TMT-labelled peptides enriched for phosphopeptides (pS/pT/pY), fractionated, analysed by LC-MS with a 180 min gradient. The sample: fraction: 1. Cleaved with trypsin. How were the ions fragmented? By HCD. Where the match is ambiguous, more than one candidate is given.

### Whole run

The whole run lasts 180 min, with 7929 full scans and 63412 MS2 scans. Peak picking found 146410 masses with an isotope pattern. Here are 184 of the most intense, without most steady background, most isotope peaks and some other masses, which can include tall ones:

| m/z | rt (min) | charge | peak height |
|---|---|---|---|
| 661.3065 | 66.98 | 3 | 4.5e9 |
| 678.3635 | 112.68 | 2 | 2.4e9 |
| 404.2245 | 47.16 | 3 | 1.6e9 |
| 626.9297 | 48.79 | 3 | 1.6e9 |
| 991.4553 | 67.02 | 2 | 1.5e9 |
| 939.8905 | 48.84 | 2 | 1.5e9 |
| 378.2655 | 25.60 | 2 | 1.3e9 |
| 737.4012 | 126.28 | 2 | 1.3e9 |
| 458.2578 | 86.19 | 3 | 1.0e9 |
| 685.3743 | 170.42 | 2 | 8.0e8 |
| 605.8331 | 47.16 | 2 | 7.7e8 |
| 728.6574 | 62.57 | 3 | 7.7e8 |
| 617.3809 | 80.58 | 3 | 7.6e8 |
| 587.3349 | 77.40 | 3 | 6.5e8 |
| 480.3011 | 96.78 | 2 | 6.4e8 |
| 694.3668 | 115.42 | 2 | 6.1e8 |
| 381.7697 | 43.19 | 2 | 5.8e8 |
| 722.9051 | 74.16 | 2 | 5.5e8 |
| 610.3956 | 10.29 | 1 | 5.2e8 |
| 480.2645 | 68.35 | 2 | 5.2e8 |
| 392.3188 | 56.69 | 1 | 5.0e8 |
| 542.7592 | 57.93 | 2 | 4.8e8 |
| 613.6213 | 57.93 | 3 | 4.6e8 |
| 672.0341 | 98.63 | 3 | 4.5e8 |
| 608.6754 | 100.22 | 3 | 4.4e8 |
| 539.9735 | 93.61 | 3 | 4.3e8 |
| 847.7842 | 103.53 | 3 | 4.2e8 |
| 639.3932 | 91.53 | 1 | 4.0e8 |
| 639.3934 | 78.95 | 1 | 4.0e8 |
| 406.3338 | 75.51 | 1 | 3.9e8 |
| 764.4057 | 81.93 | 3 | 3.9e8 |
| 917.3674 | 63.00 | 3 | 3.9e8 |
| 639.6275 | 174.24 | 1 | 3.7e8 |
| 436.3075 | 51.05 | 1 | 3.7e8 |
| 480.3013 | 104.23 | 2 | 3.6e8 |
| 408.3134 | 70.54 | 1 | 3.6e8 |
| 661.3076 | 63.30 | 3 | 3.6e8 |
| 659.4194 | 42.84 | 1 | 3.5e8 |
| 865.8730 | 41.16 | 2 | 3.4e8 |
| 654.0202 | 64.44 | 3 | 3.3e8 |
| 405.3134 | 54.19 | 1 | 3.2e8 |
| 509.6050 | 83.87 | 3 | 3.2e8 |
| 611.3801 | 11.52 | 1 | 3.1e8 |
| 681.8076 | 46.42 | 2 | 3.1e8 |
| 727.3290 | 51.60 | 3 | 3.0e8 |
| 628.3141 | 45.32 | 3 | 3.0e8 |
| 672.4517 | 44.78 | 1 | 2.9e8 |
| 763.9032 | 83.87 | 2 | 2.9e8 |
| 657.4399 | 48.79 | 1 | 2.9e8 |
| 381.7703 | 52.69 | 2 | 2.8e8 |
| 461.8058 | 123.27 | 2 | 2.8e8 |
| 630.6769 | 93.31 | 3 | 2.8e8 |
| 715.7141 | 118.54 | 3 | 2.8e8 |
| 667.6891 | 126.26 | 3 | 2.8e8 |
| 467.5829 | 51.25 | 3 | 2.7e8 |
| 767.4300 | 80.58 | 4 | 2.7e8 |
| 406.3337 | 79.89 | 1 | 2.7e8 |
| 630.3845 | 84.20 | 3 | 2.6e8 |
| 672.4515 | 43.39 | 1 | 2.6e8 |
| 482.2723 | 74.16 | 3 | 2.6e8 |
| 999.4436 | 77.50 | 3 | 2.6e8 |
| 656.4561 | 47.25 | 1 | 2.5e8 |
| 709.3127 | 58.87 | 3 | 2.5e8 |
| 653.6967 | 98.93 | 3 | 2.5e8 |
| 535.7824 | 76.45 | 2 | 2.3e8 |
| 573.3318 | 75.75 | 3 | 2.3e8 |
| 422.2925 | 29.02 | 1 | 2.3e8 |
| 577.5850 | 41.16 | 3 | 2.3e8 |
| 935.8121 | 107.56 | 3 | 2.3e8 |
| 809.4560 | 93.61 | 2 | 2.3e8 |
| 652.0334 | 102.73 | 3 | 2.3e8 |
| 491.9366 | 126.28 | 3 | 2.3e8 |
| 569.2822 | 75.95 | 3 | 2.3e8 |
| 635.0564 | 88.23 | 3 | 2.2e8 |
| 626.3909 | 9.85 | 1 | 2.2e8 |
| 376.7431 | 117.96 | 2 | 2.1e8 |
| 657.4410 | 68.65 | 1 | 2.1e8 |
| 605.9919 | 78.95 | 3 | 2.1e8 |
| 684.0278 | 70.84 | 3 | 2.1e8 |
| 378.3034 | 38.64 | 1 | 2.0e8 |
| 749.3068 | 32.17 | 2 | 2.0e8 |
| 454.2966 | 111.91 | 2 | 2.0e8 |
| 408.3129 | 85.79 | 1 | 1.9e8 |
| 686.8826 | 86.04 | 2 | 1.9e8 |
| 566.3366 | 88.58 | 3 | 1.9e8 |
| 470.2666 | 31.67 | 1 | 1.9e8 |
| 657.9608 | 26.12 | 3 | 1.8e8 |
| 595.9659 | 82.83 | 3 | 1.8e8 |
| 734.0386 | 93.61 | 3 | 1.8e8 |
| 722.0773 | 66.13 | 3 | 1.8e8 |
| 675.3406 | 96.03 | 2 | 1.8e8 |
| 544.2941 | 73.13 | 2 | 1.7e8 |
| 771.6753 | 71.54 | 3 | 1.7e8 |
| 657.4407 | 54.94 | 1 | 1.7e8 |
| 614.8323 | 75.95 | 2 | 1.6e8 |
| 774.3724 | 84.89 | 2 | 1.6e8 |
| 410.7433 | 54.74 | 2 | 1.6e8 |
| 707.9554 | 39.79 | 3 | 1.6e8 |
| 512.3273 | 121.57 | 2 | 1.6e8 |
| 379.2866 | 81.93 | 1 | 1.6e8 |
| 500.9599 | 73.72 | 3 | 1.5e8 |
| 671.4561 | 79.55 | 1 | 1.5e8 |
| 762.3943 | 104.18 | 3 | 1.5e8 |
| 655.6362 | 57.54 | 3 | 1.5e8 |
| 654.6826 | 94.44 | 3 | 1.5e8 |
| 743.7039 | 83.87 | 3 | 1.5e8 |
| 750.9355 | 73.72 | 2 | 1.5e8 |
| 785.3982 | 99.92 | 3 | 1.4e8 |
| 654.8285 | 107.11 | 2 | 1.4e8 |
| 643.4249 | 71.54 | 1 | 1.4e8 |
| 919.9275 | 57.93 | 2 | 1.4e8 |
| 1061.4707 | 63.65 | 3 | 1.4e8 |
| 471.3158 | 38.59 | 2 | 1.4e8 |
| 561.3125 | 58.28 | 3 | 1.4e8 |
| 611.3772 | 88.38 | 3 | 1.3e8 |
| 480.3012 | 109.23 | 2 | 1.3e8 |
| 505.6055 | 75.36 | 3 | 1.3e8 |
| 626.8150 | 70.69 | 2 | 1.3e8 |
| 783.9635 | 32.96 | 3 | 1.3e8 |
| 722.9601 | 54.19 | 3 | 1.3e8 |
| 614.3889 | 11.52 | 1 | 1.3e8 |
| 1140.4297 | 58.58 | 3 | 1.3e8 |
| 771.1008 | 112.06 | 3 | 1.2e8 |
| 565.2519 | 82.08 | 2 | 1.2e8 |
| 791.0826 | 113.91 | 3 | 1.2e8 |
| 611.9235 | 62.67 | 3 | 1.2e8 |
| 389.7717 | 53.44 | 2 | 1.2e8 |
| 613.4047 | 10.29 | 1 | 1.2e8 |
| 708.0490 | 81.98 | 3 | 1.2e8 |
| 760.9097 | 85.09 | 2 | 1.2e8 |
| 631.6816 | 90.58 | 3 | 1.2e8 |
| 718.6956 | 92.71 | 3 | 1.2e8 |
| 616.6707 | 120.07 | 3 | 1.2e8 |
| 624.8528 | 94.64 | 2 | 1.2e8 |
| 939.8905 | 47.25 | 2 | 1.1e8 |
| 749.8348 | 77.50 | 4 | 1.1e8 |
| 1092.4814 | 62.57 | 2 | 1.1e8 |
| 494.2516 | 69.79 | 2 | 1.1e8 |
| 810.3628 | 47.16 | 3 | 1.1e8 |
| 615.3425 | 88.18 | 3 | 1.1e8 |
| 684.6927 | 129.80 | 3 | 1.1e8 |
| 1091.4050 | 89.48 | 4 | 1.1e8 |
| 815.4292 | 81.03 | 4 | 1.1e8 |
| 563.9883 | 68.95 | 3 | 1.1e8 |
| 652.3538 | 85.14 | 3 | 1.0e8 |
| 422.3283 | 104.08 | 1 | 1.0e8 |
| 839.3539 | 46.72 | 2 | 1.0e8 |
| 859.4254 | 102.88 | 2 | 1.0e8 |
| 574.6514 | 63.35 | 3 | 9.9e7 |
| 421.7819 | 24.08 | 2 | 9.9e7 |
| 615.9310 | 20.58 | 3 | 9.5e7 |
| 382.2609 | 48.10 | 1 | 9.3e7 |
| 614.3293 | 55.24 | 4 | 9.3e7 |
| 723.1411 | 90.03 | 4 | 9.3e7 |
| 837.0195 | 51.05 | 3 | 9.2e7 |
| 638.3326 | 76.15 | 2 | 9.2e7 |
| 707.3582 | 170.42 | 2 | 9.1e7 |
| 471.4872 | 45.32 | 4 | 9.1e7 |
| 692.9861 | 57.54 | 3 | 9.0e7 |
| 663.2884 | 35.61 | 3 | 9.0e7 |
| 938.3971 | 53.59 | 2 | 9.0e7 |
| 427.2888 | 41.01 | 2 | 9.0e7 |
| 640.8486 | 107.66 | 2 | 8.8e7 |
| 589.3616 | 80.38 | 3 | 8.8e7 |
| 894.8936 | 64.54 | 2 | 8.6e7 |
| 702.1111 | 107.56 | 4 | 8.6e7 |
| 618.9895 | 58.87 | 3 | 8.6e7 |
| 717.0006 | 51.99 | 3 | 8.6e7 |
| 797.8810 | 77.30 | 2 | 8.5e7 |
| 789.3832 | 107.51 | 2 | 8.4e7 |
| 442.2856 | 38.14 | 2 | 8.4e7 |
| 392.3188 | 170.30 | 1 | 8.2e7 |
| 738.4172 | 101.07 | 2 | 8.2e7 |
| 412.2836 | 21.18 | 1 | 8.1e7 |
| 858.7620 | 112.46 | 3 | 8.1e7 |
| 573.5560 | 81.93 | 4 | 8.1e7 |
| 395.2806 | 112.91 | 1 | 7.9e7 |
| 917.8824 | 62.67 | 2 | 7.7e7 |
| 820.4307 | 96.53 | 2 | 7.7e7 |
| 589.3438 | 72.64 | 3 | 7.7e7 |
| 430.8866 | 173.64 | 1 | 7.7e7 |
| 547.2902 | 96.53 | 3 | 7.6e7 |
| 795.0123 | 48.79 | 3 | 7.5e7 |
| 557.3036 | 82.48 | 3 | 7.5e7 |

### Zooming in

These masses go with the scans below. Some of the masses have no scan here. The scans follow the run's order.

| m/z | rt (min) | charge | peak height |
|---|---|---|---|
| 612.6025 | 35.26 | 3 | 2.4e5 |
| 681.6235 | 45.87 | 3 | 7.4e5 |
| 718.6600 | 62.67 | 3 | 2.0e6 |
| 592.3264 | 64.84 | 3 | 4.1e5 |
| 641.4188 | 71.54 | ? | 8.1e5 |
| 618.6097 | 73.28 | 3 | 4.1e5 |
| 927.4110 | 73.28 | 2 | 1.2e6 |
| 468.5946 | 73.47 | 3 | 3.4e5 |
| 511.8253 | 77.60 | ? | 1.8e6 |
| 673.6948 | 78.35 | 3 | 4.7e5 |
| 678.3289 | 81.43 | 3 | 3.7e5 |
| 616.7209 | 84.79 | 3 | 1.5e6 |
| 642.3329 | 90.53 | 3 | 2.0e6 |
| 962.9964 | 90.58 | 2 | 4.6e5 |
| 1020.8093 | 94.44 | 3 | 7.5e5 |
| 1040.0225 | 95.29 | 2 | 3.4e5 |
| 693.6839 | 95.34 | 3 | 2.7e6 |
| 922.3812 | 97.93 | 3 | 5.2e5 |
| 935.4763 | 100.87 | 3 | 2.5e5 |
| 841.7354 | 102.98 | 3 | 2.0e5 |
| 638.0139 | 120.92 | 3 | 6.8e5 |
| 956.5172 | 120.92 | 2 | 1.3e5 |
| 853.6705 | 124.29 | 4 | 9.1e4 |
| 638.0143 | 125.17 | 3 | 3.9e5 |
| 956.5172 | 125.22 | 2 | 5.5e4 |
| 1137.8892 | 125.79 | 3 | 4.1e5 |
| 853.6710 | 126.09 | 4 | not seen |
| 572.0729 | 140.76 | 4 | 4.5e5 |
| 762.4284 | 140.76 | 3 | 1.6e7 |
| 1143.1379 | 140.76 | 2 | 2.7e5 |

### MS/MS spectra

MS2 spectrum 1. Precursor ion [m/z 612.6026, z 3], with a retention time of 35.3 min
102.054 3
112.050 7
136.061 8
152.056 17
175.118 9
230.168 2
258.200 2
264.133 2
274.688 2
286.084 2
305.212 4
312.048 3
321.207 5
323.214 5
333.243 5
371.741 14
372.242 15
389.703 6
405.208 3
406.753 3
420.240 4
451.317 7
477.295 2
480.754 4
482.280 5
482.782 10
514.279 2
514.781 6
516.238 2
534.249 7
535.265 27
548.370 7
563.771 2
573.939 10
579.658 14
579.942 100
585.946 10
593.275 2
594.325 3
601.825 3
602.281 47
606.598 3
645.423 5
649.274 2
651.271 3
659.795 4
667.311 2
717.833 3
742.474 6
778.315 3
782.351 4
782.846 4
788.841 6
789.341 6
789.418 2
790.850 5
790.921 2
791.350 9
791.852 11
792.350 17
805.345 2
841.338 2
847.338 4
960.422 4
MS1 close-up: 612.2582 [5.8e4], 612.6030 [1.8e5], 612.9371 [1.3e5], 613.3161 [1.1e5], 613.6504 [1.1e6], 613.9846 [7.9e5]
Peptide candidates:
1. (+304.21)-DDSRIS(+79.97)EDETER (prob. 0.95)
Fragment ions:
precursor-H3PO4 3+	579.942
y(10)-H3PO4 2+	602.281
b(2)	535.265
y(1)	175.118
y(4)	534.249
b(4) 2+	389.703
y(7)-H3PO4	847.338
y(11)-H3PO4 2+	659.795
b(1)	420.240
b(11)-H3PO4 2+ isotope	782.846
intact tag	305.212
b(11)-H3PO4 2+	782.351
b(6)-H3PO4 2+	480.754
y(8)-H3PO4	960.422
y(6)	778.315
b(10)-H3PO4 2+	717.833
y(10) 2+	651.271
precursor-H2O 3+	606.598
immonium E	102.054
y(3)	405.208
b(9)-H3PO4 2+	667.311
y(4)-H2O	516.238
y(5)	649.274

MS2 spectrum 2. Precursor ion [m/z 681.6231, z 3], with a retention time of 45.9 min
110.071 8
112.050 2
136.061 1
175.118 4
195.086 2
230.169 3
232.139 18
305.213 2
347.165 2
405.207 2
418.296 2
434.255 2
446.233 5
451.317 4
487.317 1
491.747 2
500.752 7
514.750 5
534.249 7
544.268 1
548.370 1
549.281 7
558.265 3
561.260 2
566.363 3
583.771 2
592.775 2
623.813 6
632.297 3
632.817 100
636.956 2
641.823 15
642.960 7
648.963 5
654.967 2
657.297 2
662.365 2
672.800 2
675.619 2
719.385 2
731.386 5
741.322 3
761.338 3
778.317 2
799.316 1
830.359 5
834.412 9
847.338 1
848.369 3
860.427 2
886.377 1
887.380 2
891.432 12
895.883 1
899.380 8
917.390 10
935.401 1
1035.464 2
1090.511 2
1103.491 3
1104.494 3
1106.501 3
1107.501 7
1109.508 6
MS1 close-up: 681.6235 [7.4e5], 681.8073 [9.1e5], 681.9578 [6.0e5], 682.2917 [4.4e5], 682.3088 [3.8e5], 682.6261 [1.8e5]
Peptide candidates:
1. (+304.21)-EDIGDGHSS(+79.97)EADVDGR (prob. 0.70)
2. (+304.21)-EDIGDGHS(+79.97)SEADVDGR (prob. 0.25)
Same sequence; the site is what is uncertain.
Fragment ions, assuming the first:
y(2)	232.139
b(6)	891.432
y(9)-H3PO4	917.390
b(5)	834.412
immonium H	110.071
b(2)	549.281
y(8)-H3PO4	830.359
precursor-H3PO4 3+	648.963
b(7) 2+	514.750
y(4)	446.233
y(1)	175.118
y(7)	761.338
b(8) 2+	558.265
y(6)	632.297
intact tag	305.213
y(5)	561.260
b(3)	662.365
precursor-H2O 3+	675.619
b(10)-H3PO4 2+	657.297
y(3)	347.165
b(9)-H3PO4 2+	592.775
b(1)	434.255
b(4)	719.385
b(12) 2+	799.316

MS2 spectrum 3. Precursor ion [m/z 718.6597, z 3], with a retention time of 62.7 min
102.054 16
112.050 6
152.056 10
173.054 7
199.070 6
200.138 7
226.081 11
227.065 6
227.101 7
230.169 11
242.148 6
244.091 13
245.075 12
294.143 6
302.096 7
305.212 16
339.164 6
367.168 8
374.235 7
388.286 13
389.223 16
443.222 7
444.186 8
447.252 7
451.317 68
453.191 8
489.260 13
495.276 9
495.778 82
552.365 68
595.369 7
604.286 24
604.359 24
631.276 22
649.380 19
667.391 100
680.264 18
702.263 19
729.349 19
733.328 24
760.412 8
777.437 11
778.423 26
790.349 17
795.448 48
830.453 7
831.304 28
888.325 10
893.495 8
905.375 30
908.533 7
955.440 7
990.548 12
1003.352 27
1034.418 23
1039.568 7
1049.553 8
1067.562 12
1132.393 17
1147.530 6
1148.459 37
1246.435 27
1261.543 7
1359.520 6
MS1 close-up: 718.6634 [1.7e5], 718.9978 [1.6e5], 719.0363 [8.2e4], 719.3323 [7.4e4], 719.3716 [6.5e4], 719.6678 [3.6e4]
Peptide candidates:
1. (+304.21)-S(+79.97)DDEGDENLQDTK(+304.21) (prob. 0.99)
Fragment ions:
y(3)	667.391
y(2)	552.365
y(1)	451.317
y(4)	795.448
b(8)-H3PO4	1148.459
b(6)-H3PO4	905.375
b(4)	831.304
b(6)	1003.352
b(8)	1246.435
y(4)-NH3	778.423
b(3)-H3PO4	604.286
b(4)-H3PO4	733.328
b(7)-H3PO4	1034.418
y(3)-H2O	649.380
b(3)	702.263
b(7)	1132.393
b(5)-H3PO4	790.349
immonium E	102.054
y(4)-H2O 2+	389.223
intact tag	305.212
EN internal	244.091
b(2)-H3PO4	489.260
DE internal	245.075
EN-H2O internal	226.081
y(4)-H2O	777.437
b(5)	888.325
GD internal	173.054
b(9)-H3PO4	1261.543
y(5)	908.533
DEG internal	302.096
LQ internal	242.148
DE-H2O internal	227.065
b(9)	1359.520

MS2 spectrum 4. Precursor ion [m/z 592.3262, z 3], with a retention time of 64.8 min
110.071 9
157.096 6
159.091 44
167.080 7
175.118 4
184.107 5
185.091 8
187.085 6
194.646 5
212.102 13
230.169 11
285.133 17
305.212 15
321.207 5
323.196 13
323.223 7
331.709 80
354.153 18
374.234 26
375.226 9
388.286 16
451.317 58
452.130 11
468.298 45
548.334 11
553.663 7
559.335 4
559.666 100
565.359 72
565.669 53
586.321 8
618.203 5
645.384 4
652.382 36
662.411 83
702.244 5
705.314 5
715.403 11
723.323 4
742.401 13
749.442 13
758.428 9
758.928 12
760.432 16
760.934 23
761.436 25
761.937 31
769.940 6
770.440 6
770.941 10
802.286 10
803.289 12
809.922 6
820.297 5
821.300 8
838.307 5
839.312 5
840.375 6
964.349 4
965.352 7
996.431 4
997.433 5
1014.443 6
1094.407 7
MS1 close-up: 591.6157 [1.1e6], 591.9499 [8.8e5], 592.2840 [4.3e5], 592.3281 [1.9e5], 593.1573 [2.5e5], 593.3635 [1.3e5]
Peptide candidates: no confident match

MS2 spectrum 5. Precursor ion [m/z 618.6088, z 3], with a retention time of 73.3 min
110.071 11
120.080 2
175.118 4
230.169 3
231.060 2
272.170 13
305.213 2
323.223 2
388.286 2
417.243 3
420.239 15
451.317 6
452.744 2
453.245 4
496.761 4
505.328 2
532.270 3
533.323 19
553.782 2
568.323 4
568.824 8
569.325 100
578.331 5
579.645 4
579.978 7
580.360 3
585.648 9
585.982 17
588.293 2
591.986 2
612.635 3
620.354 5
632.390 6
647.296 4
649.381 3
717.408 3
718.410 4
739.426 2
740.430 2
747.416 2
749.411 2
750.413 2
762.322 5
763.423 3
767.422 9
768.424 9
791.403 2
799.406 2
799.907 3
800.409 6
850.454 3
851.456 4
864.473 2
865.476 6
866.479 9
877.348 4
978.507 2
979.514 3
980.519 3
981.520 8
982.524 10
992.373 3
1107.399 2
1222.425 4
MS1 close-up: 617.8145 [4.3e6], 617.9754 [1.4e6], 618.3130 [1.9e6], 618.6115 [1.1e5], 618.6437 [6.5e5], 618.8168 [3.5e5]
Peptide candidates:
1. (+304.21)-DIVDDDDDDDLER (prob. 0.99)
Fragment ions:
b(2)	533.323
b(1)	420.239
b(3)	632.390
y(6)	762.322
y(7)	877.348
y(5)	647.296
y(1)	175.118
y(10)	1222.425
y(4)	532.270
y(3)	417.243
y(8)	992.373
b(4)	747.416
intact tag	305.213
a(2)	505.328
y(9)	1107.399

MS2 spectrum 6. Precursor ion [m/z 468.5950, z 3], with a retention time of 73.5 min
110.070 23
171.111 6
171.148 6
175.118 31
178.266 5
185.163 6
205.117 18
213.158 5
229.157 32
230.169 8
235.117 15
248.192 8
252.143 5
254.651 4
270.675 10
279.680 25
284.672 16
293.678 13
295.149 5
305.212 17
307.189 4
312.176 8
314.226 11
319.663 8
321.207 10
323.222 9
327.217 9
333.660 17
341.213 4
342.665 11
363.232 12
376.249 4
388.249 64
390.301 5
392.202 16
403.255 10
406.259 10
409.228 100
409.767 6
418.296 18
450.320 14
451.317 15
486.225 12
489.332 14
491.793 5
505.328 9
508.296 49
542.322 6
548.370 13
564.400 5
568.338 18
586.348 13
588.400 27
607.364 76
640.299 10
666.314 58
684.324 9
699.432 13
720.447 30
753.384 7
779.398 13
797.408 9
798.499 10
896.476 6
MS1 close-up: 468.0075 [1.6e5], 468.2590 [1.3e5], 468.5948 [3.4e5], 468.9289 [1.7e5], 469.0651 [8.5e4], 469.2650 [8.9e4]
Peptide candidates:
1. (+304.21)-T(+79.97)PTLVVPHR (prob. 0.99)
Fragment ions:
y(3)	409.228
y(5)	607.364
b(3)-H2O	666.314
y(4)	508.296
y(1)	175.118
y(6)	720.447
immonium H	110.070
y(3) 2+	205.117
intact tag	305.212
y(3)-NH3	392.202
PH internal	235.117
b(3)-H3PO4	586.348
b(4)-H3PO4	699.432
b(4)-H2O	779.398
b(1)	486.225
b(5)-H3PO4	798.499
b(4)	797.408
b(3)	684.324
y(2)	312.176
b(5)	896.476
LV-CO internal	185.163
LV internal	213.158
y(2)-NH3	295.149
y(4) 2+	254.651

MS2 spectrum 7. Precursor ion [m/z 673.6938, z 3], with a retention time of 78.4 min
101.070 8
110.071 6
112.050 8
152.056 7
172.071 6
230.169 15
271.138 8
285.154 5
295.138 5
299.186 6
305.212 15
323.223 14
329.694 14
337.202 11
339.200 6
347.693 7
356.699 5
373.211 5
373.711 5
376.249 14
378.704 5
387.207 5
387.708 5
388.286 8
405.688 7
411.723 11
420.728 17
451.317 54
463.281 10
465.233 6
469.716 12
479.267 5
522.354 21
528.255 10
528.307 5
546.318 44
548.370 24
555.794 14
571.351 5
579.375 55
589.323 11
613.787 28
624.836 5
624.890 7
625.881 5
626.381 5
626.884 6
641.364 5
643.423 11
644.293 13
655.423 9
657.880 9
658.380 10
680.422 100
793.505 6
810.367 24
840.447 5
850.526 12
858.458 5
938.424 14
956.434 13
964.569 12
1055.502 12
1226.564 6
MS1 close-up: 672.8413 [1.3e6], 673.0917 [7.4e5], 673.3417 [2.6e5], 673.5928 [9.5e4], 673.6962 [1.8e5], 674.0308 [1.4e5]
Peptide candidates:
1. (+304.21)-AST(+79.97)PSQVNGITGAK(+304.21) (prob. 0.95)
Fragment ions:
y(4)	680.422
y(3)	579.375
y(1)	451.317
b(3)-H3PO4	546.318
b(5)-H2O	810.367
y(2)	522.354
intact tag	305.212
b(6)-H2O	938.424
b(1)	376.249
b(6)	956.434
b(3)	644.293
y(6)	850.526
y(7)	964.569
b(7)	1055.502
b(2)	463.281
immonium Q	101.070
VNG internal	271.138
y(5)	793.505
NG internal	172.071
b(9)	1226.564
NGI internal	285.154
b(6)-H3PO4	858.458

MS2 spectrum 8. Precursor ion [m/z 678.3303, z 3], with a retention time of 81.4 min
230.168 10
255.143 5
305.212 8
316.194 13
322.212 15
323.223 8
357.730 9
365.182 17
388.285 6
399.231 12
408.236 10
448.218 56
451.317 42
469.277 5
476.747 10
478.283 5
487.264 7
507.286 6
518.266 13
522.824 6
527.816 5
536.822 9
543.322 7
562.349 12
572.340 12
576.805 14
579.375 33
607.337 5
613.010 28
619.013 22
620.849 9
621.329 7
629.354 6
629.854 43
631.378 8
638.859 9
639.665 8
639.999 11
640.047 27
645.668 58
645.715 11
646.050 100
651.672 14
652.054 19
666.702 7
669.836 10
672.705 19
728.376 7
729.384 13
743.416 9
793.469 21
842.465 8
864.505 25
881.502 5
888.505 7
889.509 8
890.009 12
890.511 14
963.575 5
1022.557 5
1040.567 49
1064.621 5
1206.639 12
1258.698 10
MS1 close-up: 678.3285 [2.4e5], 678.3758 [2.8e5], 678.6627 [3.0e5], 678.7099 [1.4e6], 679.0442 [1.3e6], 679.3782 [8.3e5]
Peptide candidates:
1. (+304.21)-TRS(+79.97)PS(+79.97)PTLGESLAPR (prob. 0.85)
Fragment ions:
precursor-H3PO4 3+	645.668
b(5)-H3PO4 2+	448.218
y(10)	1040.567
b(3) 2+	365.182
y(7)	729.384
b(3)-H3PO4 2+	316.194
y(12)-H3PO4	1206.639
y(8)	842.465
b(3)-H3PO4	631.378
intact tag	305.212
y(5)	543.322
y(10)-H2O	1022.557
y(2)-NH3	255.143

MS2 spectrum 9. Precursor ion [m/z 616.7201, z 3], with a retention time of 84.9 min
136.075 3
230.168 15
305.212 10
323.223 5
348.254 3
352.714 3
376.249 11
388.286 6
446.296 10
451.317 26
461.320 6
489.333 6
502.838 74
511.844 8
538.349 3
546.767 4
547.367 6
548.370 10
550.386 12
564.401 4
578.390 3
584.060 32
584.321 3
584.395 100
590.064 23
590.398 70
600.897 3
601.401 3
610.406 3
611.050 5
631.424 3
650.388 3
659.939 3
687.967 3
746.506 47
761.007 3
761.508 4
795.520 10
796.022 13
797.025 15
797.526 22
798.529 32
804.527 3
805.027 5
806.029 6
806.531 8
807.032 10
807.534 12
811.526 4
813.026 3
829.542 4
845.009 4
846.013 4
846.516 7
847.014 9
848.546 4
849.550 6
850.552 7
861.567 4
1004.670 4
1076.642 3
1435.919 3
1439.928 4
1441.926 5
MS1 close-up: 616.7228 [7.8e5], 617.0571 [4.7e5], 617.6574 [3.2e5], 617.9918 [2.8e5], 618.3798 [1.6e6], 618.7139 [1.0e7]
Peptide candidates:
1. (+304.21)-AIK(+304.21)T(+79.97)PVVK(+304.21) (prob. 0.99)
Fragment ions:
b(4)-H3PO4 2+	502.838
y(4)	746.506
precursor-H3PO4 3+	584.060
y(1)	451.317
y(2)	550.386
b(1)	376.249
intact tag	305.212
b(3) 2+	461.320
b(2)	489.333
precursor-NH3 3+	611.050
y(5)-H3PO4	829.542
b(4)-H3PO4	1004.670
a(1)	348.254
b(6)-H3PO4 2+ isotope	601.401
b(6)-H3PO4 2+	600.897
y(7)-H3PO4 2+	687.967
y(6)-H3PO4 2+	631.424

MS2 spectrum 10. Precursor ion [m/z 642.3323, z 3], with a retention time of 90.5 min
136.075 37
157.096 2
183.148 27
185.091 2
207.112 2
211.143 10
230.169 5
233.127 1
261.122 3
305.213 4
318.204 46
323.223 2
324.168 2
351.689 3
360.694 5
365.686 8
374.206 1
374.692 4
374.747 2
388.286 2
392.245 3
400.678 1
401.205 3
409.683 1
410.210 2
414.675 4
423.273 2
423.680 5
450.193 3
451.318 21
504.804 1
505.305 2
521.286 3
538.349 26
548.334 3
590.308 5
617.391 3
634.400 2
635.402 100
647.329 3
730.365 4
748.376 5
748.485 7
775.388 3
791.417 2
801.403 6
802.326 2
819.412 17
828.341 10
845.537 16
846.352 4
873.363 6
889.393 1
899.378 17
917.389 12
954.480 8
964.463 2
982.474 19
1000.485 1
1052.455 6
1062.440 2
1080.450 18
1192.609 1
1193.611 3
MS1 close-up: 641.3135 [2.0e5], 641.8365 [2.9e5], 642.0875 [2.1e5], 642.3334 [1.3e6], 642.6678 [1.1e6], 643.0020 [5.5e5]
Peptide candidates:
1. (+304.21)-SES(+79.97)GTAYPLPSK(+304.21) (prob. 0.99)
Fragment ions:
y(3)	635.402
y(3) 2+	318.204
immonium Y	136.075
PL-CO internal	183.148
y(2)	538.349
y(1)	451.318
b(7)-H3PO4	982.474
b(7)	1080.450
b(6)-H3PO4	819.412
b(6)-H2O	899.378
y(5)	845.537
b(6)	917.389
PL internal	211.143
b(5)-H2O	828.341
y(4)	748.485
a(7)	1052.455
b(3)-H3PO4	590.308
b(5)-H3PO4	748.376
intact tag	305.213
b(5)	846.352
YP internal	261.122
b(2)	521.286
b(1)	392.245
b(4)-H3PO4	647.329
y(3)-H2O	617.391
b(7)-H2O	1062.440
PS internal	185.091
PS-CO internal	157.096
y(4) 2+	374.747
y(6) 2+ isotope	505.305
y(5) 2+	423.273
a(6)	889.393
y(6) 2+	504.804
b(9)-H3PO4	1192.609
YP-CO internal	233.127
YPL internal	374.206

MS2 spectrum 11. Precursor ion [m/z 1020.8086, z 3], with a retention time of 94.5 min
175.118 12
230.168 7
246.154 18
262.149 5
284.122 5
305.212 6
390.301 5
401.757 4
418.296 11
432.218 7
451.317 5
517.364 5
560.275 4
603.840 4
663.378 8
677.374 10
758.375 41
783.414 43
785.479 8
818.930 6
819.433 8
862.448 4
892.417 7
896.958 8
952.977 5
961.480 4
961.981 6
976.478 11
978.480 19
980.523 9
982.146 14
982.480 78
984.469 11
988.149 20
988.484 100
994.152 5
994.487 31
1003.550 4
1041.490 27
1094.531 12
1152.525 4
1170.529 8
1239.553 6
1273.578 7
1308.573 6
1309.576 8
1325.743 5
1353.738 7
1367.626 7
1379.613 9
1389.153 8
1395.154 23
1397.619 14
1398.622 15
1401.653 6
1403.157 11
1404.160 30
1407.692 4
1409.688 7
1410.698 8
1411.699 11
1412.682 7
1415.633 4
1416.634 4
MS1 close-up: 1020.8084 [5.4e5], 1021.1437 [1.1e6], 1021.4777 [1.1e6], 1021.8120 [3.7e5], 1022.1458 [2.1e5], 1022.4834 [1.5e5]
Peptide candidates:
1. (+304.21)-IVERPYSGFPDASS(+79.97)EGPEPTQGEAR (prob. 0.98)
Fragment ions:
b(11) 2+	783.414
y(7)	758.375
y(10)	1041.490
precursor-H3PO4 3+	988.149
y(2)	246.154
y(14)-H3PO4 isotope	1398.622
y(14)-H3PO4	1397.619
y(1)	175.118
b(1)	418.296
y(9)	984.469
b(9) 2+	677.374
b(12) 2+ isotope	819.433
y(11)	1170.529
b(4)-NH3	785.479
b(14)-H3PO4 2+	896.958
b(9)	1353.738
y(4)	432.218
b(15)-H3PO4 2+ isotope	961.981
intact tag	305.212
y(12)-H3PO4	1239.553
b(12) 2+	818.930
PDA internal	284.122
a(1)	390.301
a(9)	1325.743
b(2)	517.364
b(4) 2+	401.757
y(5)	560.275
y(11)-H2O	1152.525
b(13) 2+	862.448
b(8) 2+	603.840
b(15)-H3PO4 2+	961.480

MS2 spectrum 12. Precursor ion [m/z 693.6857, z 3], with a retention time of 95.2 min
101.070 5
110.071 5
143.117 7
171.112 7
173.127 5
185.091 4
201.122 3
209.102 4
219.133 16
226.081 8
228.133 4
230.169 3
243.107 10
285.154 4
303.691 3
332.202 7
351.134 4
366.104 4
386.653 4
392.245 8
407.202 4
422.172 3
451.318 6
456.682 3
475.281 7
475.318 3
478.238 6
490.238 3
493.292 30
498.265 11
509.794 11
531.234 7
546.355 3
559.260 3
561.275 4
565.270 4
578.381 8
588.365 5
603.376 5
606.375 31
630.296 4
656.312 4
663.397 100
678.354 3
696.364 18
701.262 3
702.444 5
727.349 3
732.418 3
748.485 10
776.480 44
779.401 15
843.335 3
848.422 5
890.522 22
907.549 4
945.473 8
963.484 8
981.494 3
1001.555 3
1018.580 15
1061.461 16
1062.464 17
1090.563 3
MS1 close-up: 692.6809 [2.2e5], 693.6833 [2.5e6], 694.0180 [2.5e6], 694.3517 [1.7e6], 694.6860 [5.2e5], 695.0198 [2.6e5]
Peptide candidates:
1. (+304.21)-STIGLNQPST(+79.97)PTHAASI (prob. 0.90)
2. (+304.21)-STIGLNQPS(+79.97)TPTHAASI (prob. 0.10)
Same sequence; the site is what is uncertain.
Fragment ions, assuming the first:
b(4)	663.397
b(5)	776.480
b(3)	606.375
b(2)	493.292
b(6)	890.522
y(7)	696.364
y(10) isotope	1062.464
y(10)	1061.461
y(2)	219.133
b(7)	1018.580
y(8)-H3PO4	779.401
y(5)	498.265
a(5)	748.485
NQ internal	243.107
a(3)	578.381
y(10)-H3PO4	963.484
b(1)	392.245
IG internal	171.112
y(10) 2+	531.234
IG-CO internal	143.117
b(2)-H2O	475.281
PTHAA internal	478.238
immonium H	110.071
immonium Q	101.070
b(3)-H2O	588.365
GLN internal	285.154
HA internal	209.102
PS internal	185.091
PTHAAS internal	565.270
PTHA internal	407.202
PST(+79.97) internal	366.104
LN internal	228.133
b(7)-NH3	1001.555
y(2)-H2O	201.122
y(7)-H2O	678.354
PST(+79.97)PTH internal	701.262

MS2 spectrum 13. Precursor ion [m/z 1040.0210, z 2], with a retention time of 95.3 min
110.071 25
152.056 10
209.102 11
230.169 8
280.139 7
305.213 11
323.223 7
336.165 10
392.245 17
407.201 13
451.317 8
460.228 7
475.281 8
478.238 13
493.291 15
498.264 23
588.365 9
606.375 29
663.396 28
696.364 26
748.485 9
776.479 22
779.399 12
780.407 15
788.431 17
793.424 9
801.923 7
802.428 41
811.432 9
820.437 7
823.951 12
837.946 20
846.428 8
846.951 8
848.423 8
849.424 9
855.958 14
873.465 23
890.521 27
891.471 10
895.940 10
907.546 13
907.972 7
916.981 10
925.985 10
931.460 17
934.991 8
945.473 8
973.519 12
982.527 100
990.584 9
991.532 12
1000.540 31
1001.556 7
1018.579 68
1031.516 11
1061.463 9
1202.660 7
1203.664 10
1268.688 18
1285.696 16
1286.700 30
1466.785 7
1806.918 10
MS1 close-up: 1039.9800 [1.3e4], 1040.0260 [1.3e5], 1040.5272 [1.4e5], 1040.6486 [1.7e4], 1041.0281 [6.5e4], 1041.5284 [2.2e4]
Same neutral mass as scan 12, at another charge and at about the same time. Recurring here: scan 12's b(3), b(4), b(5), b(6), b(7), y(5), y(7) and y(10).
Peptide candidates:
1. (+304.21)-STIGLNQPST(+79.97)PTHAASI (prob. 0.98)
Fragment ions:
b(7)	1018.579
b(3)	606.375
b(4)	663.396
b(6)	890.521
y(7)	696.364
immonium H	110.071
y(5)	498.264
b(5)	776.479
b(1)	392.245
b(10)-H3PO4	1285.696
b(2)	493.291
PTHAA internal	478.238
PTHA internal	407.201
y(8)-H3PO4	779.399
intact tag	305.213
precursor-NH3 2+	1031.516
PTH internal	336.165
b(9) isotope	1203.664
a(5)	748.485
y(10)	1061.463
a(7)	990.584
b(3)-H2O	588.365
b(2)-H2O	475.281
HAA internal	280.139
b(9)	1202.660
b(7)-NH3	1001.556

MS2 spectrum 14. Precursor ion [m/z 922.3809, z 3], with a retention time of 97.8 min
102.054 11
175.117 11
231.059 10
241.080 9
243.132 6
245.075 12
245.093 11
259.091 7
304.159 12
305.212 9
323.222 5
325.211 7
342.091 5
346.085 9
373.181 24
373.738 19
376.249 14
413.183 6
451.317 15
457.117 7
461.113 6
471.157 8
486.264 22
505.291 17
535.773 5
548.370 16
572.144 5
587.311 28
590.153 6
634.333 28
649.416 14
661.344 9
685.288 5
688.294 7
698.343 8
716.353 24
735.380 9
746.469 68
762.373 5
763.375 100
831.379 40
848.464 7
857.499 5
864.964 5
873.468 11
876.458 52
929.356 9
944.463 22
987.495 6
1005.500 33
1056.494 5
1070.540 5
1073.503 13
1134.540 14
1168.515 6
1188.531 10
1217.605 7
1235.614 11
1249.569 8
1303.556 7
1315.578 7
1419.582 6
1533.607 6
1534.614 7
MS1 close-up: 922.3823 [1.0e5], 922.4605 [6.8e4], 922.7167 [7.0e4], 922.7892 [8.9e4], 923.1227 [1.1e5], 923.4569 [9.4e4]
Peptide candidates:
1. (+304.21)-AEEELEEDDDDELDETLS(+79.97)ER (prob. 0.99)
Fragment ions:
b(4)	763.375
b(5)	876.458
y(7)-H3PO4	831.379
b(6)	1005.500
y(5)-H3PO4	587.311
b(3)	634.333
y(6)-H3PO4	716.353
y(3)-H3PO4	373.181
y(4)-H3PO4	486.264
y(8)-H3PO4	944.463
b(2)	505.291
b(7)	1134.540
b(1)	376.249
y(9)-H3PO4	1073.503
y(2)	304.159
ED internal	245.075
y(1)	175.117
immonium E	102.054
y(10)-H3PO4	1188.531
DD internal	231.059
DDD internal	346.085
EE-H2O internal	241.080
a(4)	735.380
intact tag	305.212
y(7)	929.356
y(3)	471.157
b(8)	1249.569
a(5)	848.464
y(11)-H3PO4	1303.556
y(13)-H3PO4 isotope	1534.614
EE internal	259.091
b(6)-H2O	987.495
DDDD internal	461.113
y(13)-H3PO4	1533.607
EL internal	243.132
y(5)	685.288

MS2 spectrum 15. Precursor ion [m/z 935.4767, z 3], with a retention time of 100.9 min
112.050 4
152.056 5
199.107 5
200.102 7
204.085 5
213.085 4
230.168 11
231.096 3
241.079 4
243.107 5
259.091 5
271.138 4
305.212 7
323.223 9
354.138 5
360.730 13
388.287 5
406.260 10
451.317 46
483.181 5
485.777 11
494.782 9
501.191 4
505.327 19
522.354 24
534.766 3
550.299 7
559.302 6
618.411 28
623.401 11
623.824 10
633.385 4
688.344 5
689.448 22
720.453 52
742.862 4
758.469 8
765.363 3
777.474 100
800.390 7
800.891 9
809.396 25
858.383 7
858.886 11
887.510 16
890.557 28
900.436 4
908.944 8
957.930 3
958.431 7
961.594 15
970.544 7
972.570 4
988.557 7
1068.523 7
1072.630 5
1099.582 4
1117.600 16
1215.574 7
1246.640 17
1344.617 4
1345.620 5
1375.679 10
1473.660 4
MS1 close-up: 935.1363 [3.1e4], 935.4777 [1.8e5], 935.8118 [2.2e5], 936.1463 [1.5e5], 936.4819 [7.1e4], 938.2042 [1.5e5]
Peptide candidates:
1. (+304.21)-TVLAS(+79.97)ETEEEGNAQALGPTAK(+304.21) (prob. 0.98)
Fragment ions:
y(5)	777.474
y(4)	720.453
y(1)	451.317
b(3)	618.411
y(6)	890.557
y(2)	522.354
b(4)	689.448
b(2)	505.327
b(9)-H3PO4	1246.640
b(6)-H3PO4	887.510
b(8)-H3PO4	1117.600
y(7)	961.594
y(4) 2+	360.730
y(3)	623.401
b(10)-H3PO4	1375.679
b(1)	406.260
b(5)-H3PO4	758.469
AQ internal	200.102
y(20) 3+	800.390
b(7)-H3PO4	988.557
b(8)	1215.574
intact tag	305.212
b(7)-H2O	1068.523
b(9) isotope	1345.620
EE internal	259.091
GNA internal	243.107
y(8)-NH3	1072.630
PT internal	199.107
AQA internal	271.138
b(9)	1344.617
EE-H2O internal	241.079
b(10)	1473.660
ET-H2O internal	213.085
ET internal	231.096

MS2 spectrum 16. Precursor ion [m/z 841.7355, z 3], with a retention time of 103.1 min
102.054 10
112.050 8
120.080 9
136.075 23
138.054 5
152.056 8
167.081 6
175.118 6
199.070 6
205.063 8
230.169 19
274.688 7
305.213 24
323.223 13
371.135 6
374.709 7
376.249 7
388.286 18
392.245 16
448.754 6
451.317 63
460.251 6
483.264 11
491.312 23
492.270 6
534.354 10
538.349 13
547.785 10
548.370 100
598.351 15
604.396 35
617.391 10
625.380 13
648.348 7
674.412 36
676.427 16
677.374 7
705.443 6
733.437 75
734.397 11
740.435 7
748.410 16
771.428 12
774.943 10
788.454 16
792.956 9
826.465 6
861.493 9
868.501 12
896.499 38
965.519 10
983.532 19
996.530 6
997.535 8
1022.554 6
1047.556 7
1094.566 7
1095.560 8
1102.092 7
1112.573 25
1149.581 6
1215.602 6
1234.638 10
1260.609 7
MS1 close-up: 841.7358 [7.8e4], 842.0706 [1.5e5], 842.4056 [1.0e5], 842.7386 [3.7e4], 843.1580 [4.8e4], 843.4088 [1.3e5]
Peptide candidates:
1. (+304.21)-SVLEYSEM(+15.99)GSSFNGS(+79.97)PK(+304.21) (prob. 0.99)
Fragment ions:
y(2)	548.370
b(4)	733.437
y(1)	451.317
b(5)	896.499
y(4)-H3PO4	674.412
b(3)	604.396
b(7)	1112.573
intact tag	305.213
immonium Y	136.075
b(2)	491.312
b(6)	983.532
b(1)	392.245
y(5)-H3PO4	788.454
a(5)	868.501
b(6)-H2O	965.519
y(3)-H3PO4	617.391
immonium E	102.054
immonium F	120.080
M(+15.99)G internal	205.063
b(7)-H2O isotope	1095.560
b(7)-H2O	1094.566
y(2) 2+	274.688
y(7)-H3PO4	1022.554
a(4)	705.443

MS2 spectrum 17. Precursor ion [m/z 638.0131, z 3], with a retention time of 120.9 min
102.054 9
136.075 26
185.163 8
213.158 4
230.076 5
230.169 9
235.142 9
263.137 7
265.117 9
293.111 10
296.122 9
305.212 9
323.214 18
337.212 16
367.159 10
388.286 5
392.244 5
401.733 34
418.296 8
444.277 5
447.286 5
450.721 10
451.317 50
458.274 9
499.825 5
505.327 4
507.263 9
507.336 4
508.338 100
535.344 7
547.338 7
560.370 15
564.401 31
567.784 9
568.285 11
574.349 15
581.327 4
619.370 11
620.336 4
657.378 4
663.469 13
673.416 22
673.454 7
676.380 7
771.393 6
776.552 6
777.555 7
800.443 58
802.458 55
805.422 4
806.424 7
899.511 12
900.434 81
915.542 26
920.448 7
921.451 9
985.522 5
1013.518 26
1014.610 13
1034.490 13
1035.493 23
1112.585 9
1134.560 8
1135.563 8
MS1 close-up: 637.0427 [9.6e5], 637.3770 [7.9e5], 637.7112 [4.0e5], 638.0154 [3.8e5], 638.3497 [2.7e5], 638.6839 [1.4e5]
Peptide candidates:
1. (+304.21)-SLS(+79.97)VEIVYEGK(+304.21) (prob. 0.99)
Fragment ions:
y(2)	508.338
b(5)	900.434
y(4)	800.443
b(5)-H3PO4	802.458
y(1)	451.317
b(6)-H3PO4	915.542
immonium Y	136.075
b(6)	1013.518
b(4)-H3PO4	673.416
b(3)-H3PO4	574.349
b(7)-H3PO4	1014.610
y(5)	899.511
y(3)-H2O	619.370
YE internal	293.111
VY-CO internal	235.142
b(7)	1112.585
YE-CO internal	265.117
intact tag	305.212
immonium E	102.054
IV-CO internal	185.163
VY internal	263.137
b(4)	771.393
b(1)	392.244
a(6)	985.522
b(2)	505.327
IV internal	213.158

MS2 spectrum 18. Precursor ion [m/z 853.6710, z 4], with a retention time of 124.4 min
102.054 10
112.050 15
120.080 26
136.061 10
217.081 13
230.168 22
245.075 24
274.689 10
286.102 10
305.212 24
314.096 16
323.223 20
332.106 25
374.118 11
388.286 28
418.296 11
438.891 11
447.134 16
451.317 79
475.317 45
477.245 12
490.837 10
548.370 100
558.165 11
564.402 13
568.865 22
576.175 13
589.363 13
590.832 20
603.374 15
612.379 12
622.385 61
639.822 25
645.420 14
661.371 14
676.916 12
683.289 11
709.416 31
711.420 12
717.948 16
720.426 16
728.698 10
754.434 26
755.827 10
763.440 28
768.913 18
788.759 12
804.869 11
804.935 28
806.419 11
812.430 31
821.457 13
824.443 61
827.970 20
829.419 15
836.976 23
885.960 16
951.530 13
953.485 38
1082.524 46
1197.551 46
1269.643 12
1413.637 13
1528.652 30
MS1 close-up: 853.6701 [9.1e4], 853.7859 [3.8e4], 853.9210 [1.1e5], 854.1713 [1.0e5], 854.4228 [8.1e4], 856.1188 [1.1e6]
Peptide candidates:
1. (+304.21)-GLFSDEEDSEDLFSSQSS(+79.97)SK(+304.21)PK(+304.21) (prob. 0.50)
2. (+304.21)-GLFSDEEDSEDLFSSQSSS(+79.97)K(+304.21)PK(+304.21) (prob. 0.45)
Same sequence; the site is what is uncertain.
Fragment ions, assuming the first:
y(2)	548.370
y(1)	451.317
b(3)	622.385
b(5)	824.443
b(7)	1082.524
b(8)	1197.551
b(2)	475.317
b(6)	953.485
y(9) 2+	812.430
b(4)	709.416
b(11)	1528.652
y(9)-H3PO4 2+	763.440
immonium F	120.080
SDE internal	332.106
DE internal	245.075
intact tag	305.212
y(10)-H3PO4 2+	836.976
y(5)-H3PO4 2+	568.865
y(8) 2+	768.913
y(10) 2+	885.960
DSED internal	447.134
SDE-H2O internal	314.096
y(6) 2+	661.371
b(10)	1413.637
SE internal	217.081
y(6)-H3PO4 2+	612.379
DEE internal	374.118
y(3) 2+	490.837
immonium E	102.054
y(2) 2+	274.689

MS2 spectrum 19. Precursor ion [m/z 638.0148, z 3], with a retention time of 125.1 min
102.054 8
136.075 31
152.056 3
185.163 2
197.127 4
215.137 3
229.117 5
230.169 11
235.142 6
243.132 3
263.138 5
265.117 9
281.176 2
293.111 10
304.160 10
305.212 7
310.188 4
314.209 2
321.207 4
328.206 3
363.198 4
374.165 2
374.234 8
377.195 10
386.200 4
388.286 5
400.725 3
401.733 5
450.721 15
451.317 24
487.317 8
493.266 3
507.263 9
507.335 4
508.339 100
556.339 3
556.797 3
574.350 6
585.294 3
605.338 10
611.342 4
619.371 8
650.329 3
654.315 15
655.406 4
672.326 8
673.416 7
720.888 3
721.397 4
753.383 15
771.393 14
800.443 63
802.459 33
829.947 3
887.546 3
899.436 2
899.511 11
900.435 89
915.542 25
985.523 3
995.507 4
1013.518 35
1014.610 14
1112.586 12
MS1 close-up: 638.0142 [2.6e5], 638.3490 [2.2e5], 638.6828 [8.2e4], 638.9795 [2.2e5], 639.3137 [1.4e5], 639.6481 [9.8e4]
Same precursor as scan 17, but 4 min later. A modification may sit on another residue here, which would move the fragments between the two sites. The peaks in common include that scan's b(4), b(5), b(6), b(7), y(1), y(2), y(4) and y(5).
Peptide candidates:
1. (+304.21)-S(+79.97)LSVEIVYEGK(+304.21) (prob. 0.98)
Fragment ions:
y(2)	508.339
b(5)	900.435
y(4)	800.443
b(6)	1013.518
b(5)-H3PO4	802.459
immonium Y	136.075
b(6)-H3PO4	915.542
y(1)	451.317
b(4)-H2O	753.383
b(3)-H2O	654.315
b(7)-H3PO4	1014.610
b(4)	771.393
b(7)	1112.586
y(5)	899.511
YE internal	293.111
YE-CO internal	265.117
y(3)-H2O	619.371
immonium E	102.054
b(3)	672.326
b(2)-H3PO4	487.317
intact tag	305.212
b(4)-H3PO4	673.416
b(3)-H3PO4	574.350
VY-CO internal	235.142
VY internal	263.138
VE internal	229.117
y(3)-H2O 2+	310.188
b(6)-H2O	995.507
EI internal	243.132
EI-CO internal	215.137
a(6)	985.523
b(2)	585.294
y(4) 2+	400.725

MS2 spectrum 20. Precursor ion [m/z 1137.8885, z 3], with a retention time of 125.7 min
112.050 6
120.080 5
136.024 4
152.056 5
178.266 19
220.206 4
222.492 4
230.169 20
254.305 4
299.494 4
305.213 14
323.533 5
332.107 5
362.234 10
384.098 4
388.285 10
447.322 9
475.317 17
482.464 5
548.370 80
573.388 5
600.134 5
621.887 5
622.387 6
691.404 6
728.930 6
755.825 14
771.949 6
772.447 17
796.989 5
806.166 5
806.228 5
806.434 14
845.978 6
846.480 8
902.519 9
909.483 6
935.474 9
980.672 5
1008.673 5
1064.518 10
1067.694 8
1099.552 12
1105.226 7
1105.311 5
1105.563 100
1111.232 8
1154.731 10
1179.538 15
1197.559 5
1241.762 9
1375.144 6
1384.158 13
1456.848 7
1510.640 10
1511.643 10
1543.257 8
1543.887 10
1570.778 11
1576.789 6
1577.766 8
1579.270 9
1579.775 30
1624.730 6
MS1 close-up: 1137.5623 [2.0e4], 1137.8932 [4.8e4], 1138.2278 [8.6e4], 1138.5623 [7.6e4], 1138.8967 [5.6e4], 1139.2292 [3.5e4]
Peptide candidates:
1. (+304.21)-GLFS(+79.97)DEEDSEDLFSSQSSSK(+304.21)PK(+304.21) (prob. 0.99)
Fragment ions:
y(2)	548.370
y(9) 2+	772.447
b(2)	475.317
b(8)-H3PO4	1179.538
intact tag	305.213
b(5)-H3PO4	806.434
b(11)-H3PO4 isotope	1511.643
y(5)	1154.731
b(7)-H3PO4	1064.518
y(9)	1543.887
b(1)	362.234
b(11)-H3PO4	1510.640
y(6)	1241.762
b(6)-H3PO4	935.474
y(11) 2+	902.519
a(2)	447.322
y(4)	1067.694
y(10) 2+ isotope	846.480
precursor-H3PO4 3+	1105.226
y(8)	1456.848
y(8) 2+	728.930
y(10) 2+	845.978
b(4)-H3PO4	691.404
b(3)	622.387
y(3)	980.672
EDS internal	332.107
immonium F	120.080

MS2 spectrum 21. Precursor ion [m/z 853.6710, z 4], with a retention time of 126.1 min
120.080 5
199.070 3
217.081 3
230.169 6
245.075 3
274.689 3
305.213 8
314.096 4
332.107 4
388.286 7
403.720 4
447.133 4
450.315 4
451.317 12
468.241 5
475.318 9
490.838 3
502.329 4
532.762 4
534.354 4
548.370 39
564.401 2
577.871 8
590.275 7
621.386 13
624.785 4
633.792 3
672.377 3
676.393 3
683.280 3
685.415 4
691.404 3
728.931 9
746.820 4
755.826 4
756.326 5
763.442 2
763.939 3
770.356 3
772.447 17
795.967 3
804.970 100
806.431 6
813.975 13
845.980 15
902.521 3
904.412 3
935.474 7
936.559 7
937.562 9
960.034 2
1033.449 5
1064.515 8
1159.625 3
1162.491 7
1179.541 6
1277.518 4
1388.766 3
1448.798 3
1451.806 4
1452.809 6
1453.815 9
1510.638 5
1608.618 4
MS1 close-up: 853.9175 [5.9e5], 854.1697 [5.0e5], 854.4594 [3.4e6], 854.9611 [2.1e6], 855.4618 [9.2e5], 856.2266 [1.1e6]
The same neutral mass as scan 20, in a different charge state and at about the same time. Recurring here: scan 20's b(2), y(2), y(8) 2+, y(9) 2+, y(10) 2+ and y(11) 2+.
Peptide candidates:
1. (+304.21)-GLFS(+79.97)DEEDSEDLFSSQSSSK(+304.21)PK(+304.21) (prob. 0.95)
Fragment ions:
y(2)	548.370
y(9) 2+	772.447
y(10) 2+	845.980
y(6) 2+	621.386
y(1)	451.317
y(8) 2+	728.931
b(2)	475.318
b(7)-H3PO4	1064.515
intact tag	305.213
y(5) 2+	577.871
b(6)-H3PO4	935.474
b(7)	1162.491
b(5)-H3PO4	806.431
b(8)-H3PO4	1179.541
b(6)	1033.449
immonium F	120.080
b(11)-H3PO4	1510.638
y(7) 2+	685.415
EDS internal	332.107
EDS-H2O internal	314.096
b(8)	1277.518
DSED internal	447.133
y(4) 2+	534.354
b(11)	1608.618
y(2) 2+	274.689
b(4)-H3PO4	691.404
SE internal	217.081
DE internal	245.075
SE-H2O internal	199.070
y(11) 2+	902.521
y(3) 2+	490.838
y(9)-NH3 2+	763.939
b(5)	904.412
y(12) 2+	960.034
y(9)-H2O 2+	763.442

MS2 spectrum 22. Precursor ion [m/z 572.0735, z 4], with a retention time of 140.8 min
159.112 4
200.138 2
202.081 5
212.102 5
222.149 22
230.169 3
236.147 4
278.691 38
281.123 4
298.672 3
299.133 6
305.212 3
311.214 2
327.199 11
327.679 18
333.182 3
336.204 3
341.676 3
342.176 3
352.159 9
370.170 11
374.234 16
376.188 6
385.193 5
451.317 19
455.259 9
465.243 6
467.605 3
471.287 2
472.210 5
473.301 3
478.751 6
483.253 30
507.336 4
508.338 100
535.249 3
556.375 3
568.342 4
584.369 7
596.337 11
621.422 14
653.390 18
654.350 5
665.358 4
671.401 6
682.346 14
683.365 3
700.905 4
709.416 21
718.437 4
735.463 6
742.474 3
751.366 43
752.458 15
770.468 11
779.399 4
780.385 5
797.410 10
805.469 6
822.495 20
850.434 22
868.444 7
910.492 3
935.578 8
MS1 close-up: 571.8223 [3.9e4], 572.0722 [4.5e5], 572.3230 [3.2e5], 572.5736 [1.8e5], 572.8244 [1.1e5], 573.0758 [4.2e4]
Peptide candidates:
1. (+304.21)-S(+79.97)PISVPGGSALISNLGK(+304.21) (prob. 0.99)
Fragment ions:
y(2)	508.338
b(4)-H2O	751.366
PGGSAL internal	483.253
b(5)-H2O	850.434
y(12) 2+	709.416
y(5)	822.495
y(1)	451.317
y(3)	621.422
b(3)	682.346
PGGSA internal	370.170
b(5)-H3PO4	770.468
y(6)	935.578
b(5)	868.444
b(3)-H3PO4	584.369
y(4)	735.463
PGGS internal	299.133
b(4)-H3PO4	671.401
y(5)-NH3	805.469
b(1)	472.210
PGG internal	212.102
SN internal	202.081
a(3)	654.350
y(12)-NH3 2+	700.905
y(4)-NH3	718.437
intact tag	305.212
y(3) 2+	311.214
b(2)-H3PO4	471.287

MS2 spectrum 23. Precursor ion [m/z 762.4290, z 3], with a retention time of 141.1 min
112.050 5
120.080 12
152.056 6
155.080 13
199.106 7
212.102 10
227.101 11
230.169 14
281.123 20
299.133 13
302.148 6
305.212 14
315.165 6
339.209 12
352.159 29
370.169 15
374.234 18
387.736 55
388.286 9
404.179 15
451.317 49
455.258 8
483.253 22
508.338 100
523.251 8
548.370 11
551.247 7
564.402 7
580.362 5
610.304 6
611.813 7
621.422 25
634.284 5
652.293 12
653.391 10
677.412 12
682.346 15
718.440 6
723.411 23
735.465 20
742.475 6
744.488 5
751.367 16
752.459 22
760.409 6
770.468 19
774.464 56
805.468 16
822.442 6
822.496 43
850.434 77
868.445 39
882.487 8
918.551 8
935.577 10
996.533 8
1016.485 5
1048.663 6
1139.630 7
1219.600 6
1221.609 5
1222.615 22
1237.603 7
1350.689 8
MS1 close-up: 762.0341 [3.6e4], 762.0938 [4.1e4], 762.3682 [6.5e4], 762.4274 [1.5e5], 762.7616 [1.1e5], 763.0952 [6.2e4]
Same neutral mass as scan 22, in a different charge state and at about the same time. Recurring here: that scan's b(3), b(5), y(1), y(2), y(3), y(4), y(5) and y(6).
Peptide candidates:
1. (+304.21)-S(+79.97)PISVPGGSALISNLGK(+304.21) (prob. 0.98)
Fragment ions:
y(2)	508.338
b(5)-H2O	850.434
y(1)	451.317
y(5)	822.496
b(5)	868.445
y(3)	621.422
PGGSAL internal	483.253
y(4)	735.465
b(5)-H3PO4	770.468
b(4)-H2O	751.367
y(5)-NH3	805.468
b(3)	682.346
PGGSA internal	370.169
intact tag	305.212
PGGS internal	299.133
PG internal	155.080
y(6)	935.577
PGG internal	212.102
b(11)	1350.689
y(6)-NH3	918.551
b(2)-H2O	551.247
b(10)-H3PO4	1139.630
b(10)	1237.603
y(7)	1048.663
ISN internal	315.165
y(4)-NH3	718.440
b(10)-H2O	1219.600

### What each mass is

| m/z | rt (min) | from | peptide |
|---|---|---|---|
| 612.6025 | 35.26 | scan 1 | (+304.21)-DDSRIS(+79.97)EDETER |
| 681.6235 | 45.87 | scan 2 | (+304.21)-EDIGDGHSS(+79.97)EADVDGR (site uncertain) |
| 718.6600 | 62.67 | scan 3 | (+304.21)-S(+79.97)DDEGDENLQDTK(+304.21) |
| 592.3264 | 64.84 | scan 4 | not assigned |
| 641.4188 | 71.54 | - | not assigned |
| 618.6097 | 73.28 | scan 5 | (+304.21)-DIVDDDDDDDLER |
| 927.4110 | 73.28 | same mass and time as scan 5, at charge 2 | (+304.21)-DIVDDDDDDDLER |
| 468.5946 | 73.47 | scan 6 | (+304.21)-T(+79.97)PTLVVPHR |
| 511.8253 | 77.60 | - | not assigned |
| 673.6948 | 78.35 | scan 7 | (+304.21)-AST(+79.97)PSQVNGITGAK(+304.21) |
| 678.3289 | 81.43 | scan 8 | (+304.21)-TRS(+79.97)PS(+79.97)PTLGESLAPR |
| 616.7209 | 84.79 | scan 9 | (+304.21)-AIK(+304.21)T(+79.97)PVVK(+304.21) |
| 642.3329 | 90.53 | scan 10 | (+304.21)-SES(+79.97)GTAYPLPSK(+304.21) |
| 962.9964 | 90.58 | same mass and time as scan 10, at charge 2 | (+304.21)-SES(+79.97)GTAYPLPSK(+304.21) |
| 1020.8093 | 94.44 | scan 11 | (+304.21)-IVERPYSGFPDASS(+79.97)EGPEPTQGEAR |
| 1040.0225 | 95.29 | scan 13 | (+304.21)-STIGLNQPST(+79.97)PTHAASI |
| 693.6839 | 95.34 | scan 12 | (+304.21)-STIGLNQPST(+79.97)PTHAASI (site uncertain) |
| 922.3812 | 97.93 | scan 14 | (+304.21)-AEEELEEDDDDELDETLS(+79.97)ER |
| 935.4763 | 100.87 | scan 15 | (+304.21)-TVLAS(+79.97)ETEEEGNAQALGPTAK(+304.21) |
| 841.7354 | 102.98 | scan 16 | (+304.21)-SVLEYSEM(+15.99)GSSFNGS(+79.97)PK(+304.21) |
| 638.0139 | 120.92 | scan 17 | (+304.21)-SLS(+79.97)VEIVYEGK(+304.21) |
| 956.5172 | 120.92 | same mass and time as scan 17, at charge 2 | (+304.21)-SLS(+79.97)VEIVYEGK(+304.21) |
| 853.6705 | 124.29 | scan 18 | (+304.21)-GLFSDEEDSEDLFSSQSS(+79.97)SK(+304.21)PK(+304.21) (site uncertain) |
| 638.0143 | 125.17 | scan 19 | (+304.21)-S(+79.97)LSVEIVYEGK(+304.21) |
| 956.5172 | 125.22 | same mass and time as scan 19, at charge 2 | (+304.21)-S(+79.97)LSVEIVYEGK(+304.21) |
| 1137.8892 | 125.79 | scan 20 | (+304.21)-GLFS(+79.97)DEEDSEDLFSSQSSSK(+304.21)PK(+304.21) |
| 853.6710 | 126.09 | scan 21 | (+304.21)-GLFS(+79.97)DEEDSEDLFSSQSSSK(+304.21)PK(+304.21) |
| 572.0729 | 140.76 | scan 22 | (+304.21)-S(+79.97)PISVPGGSALISNLGK(+304.21) |
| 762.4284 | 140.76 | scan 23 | (+304.21)-S(+79.97)PISVPGGSALISNLGK(+304.21) |
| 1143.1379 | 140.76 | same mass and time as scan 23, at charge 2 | (+304.21)-S(+79.97)PISVPGGSALISNLGK(+304.21) |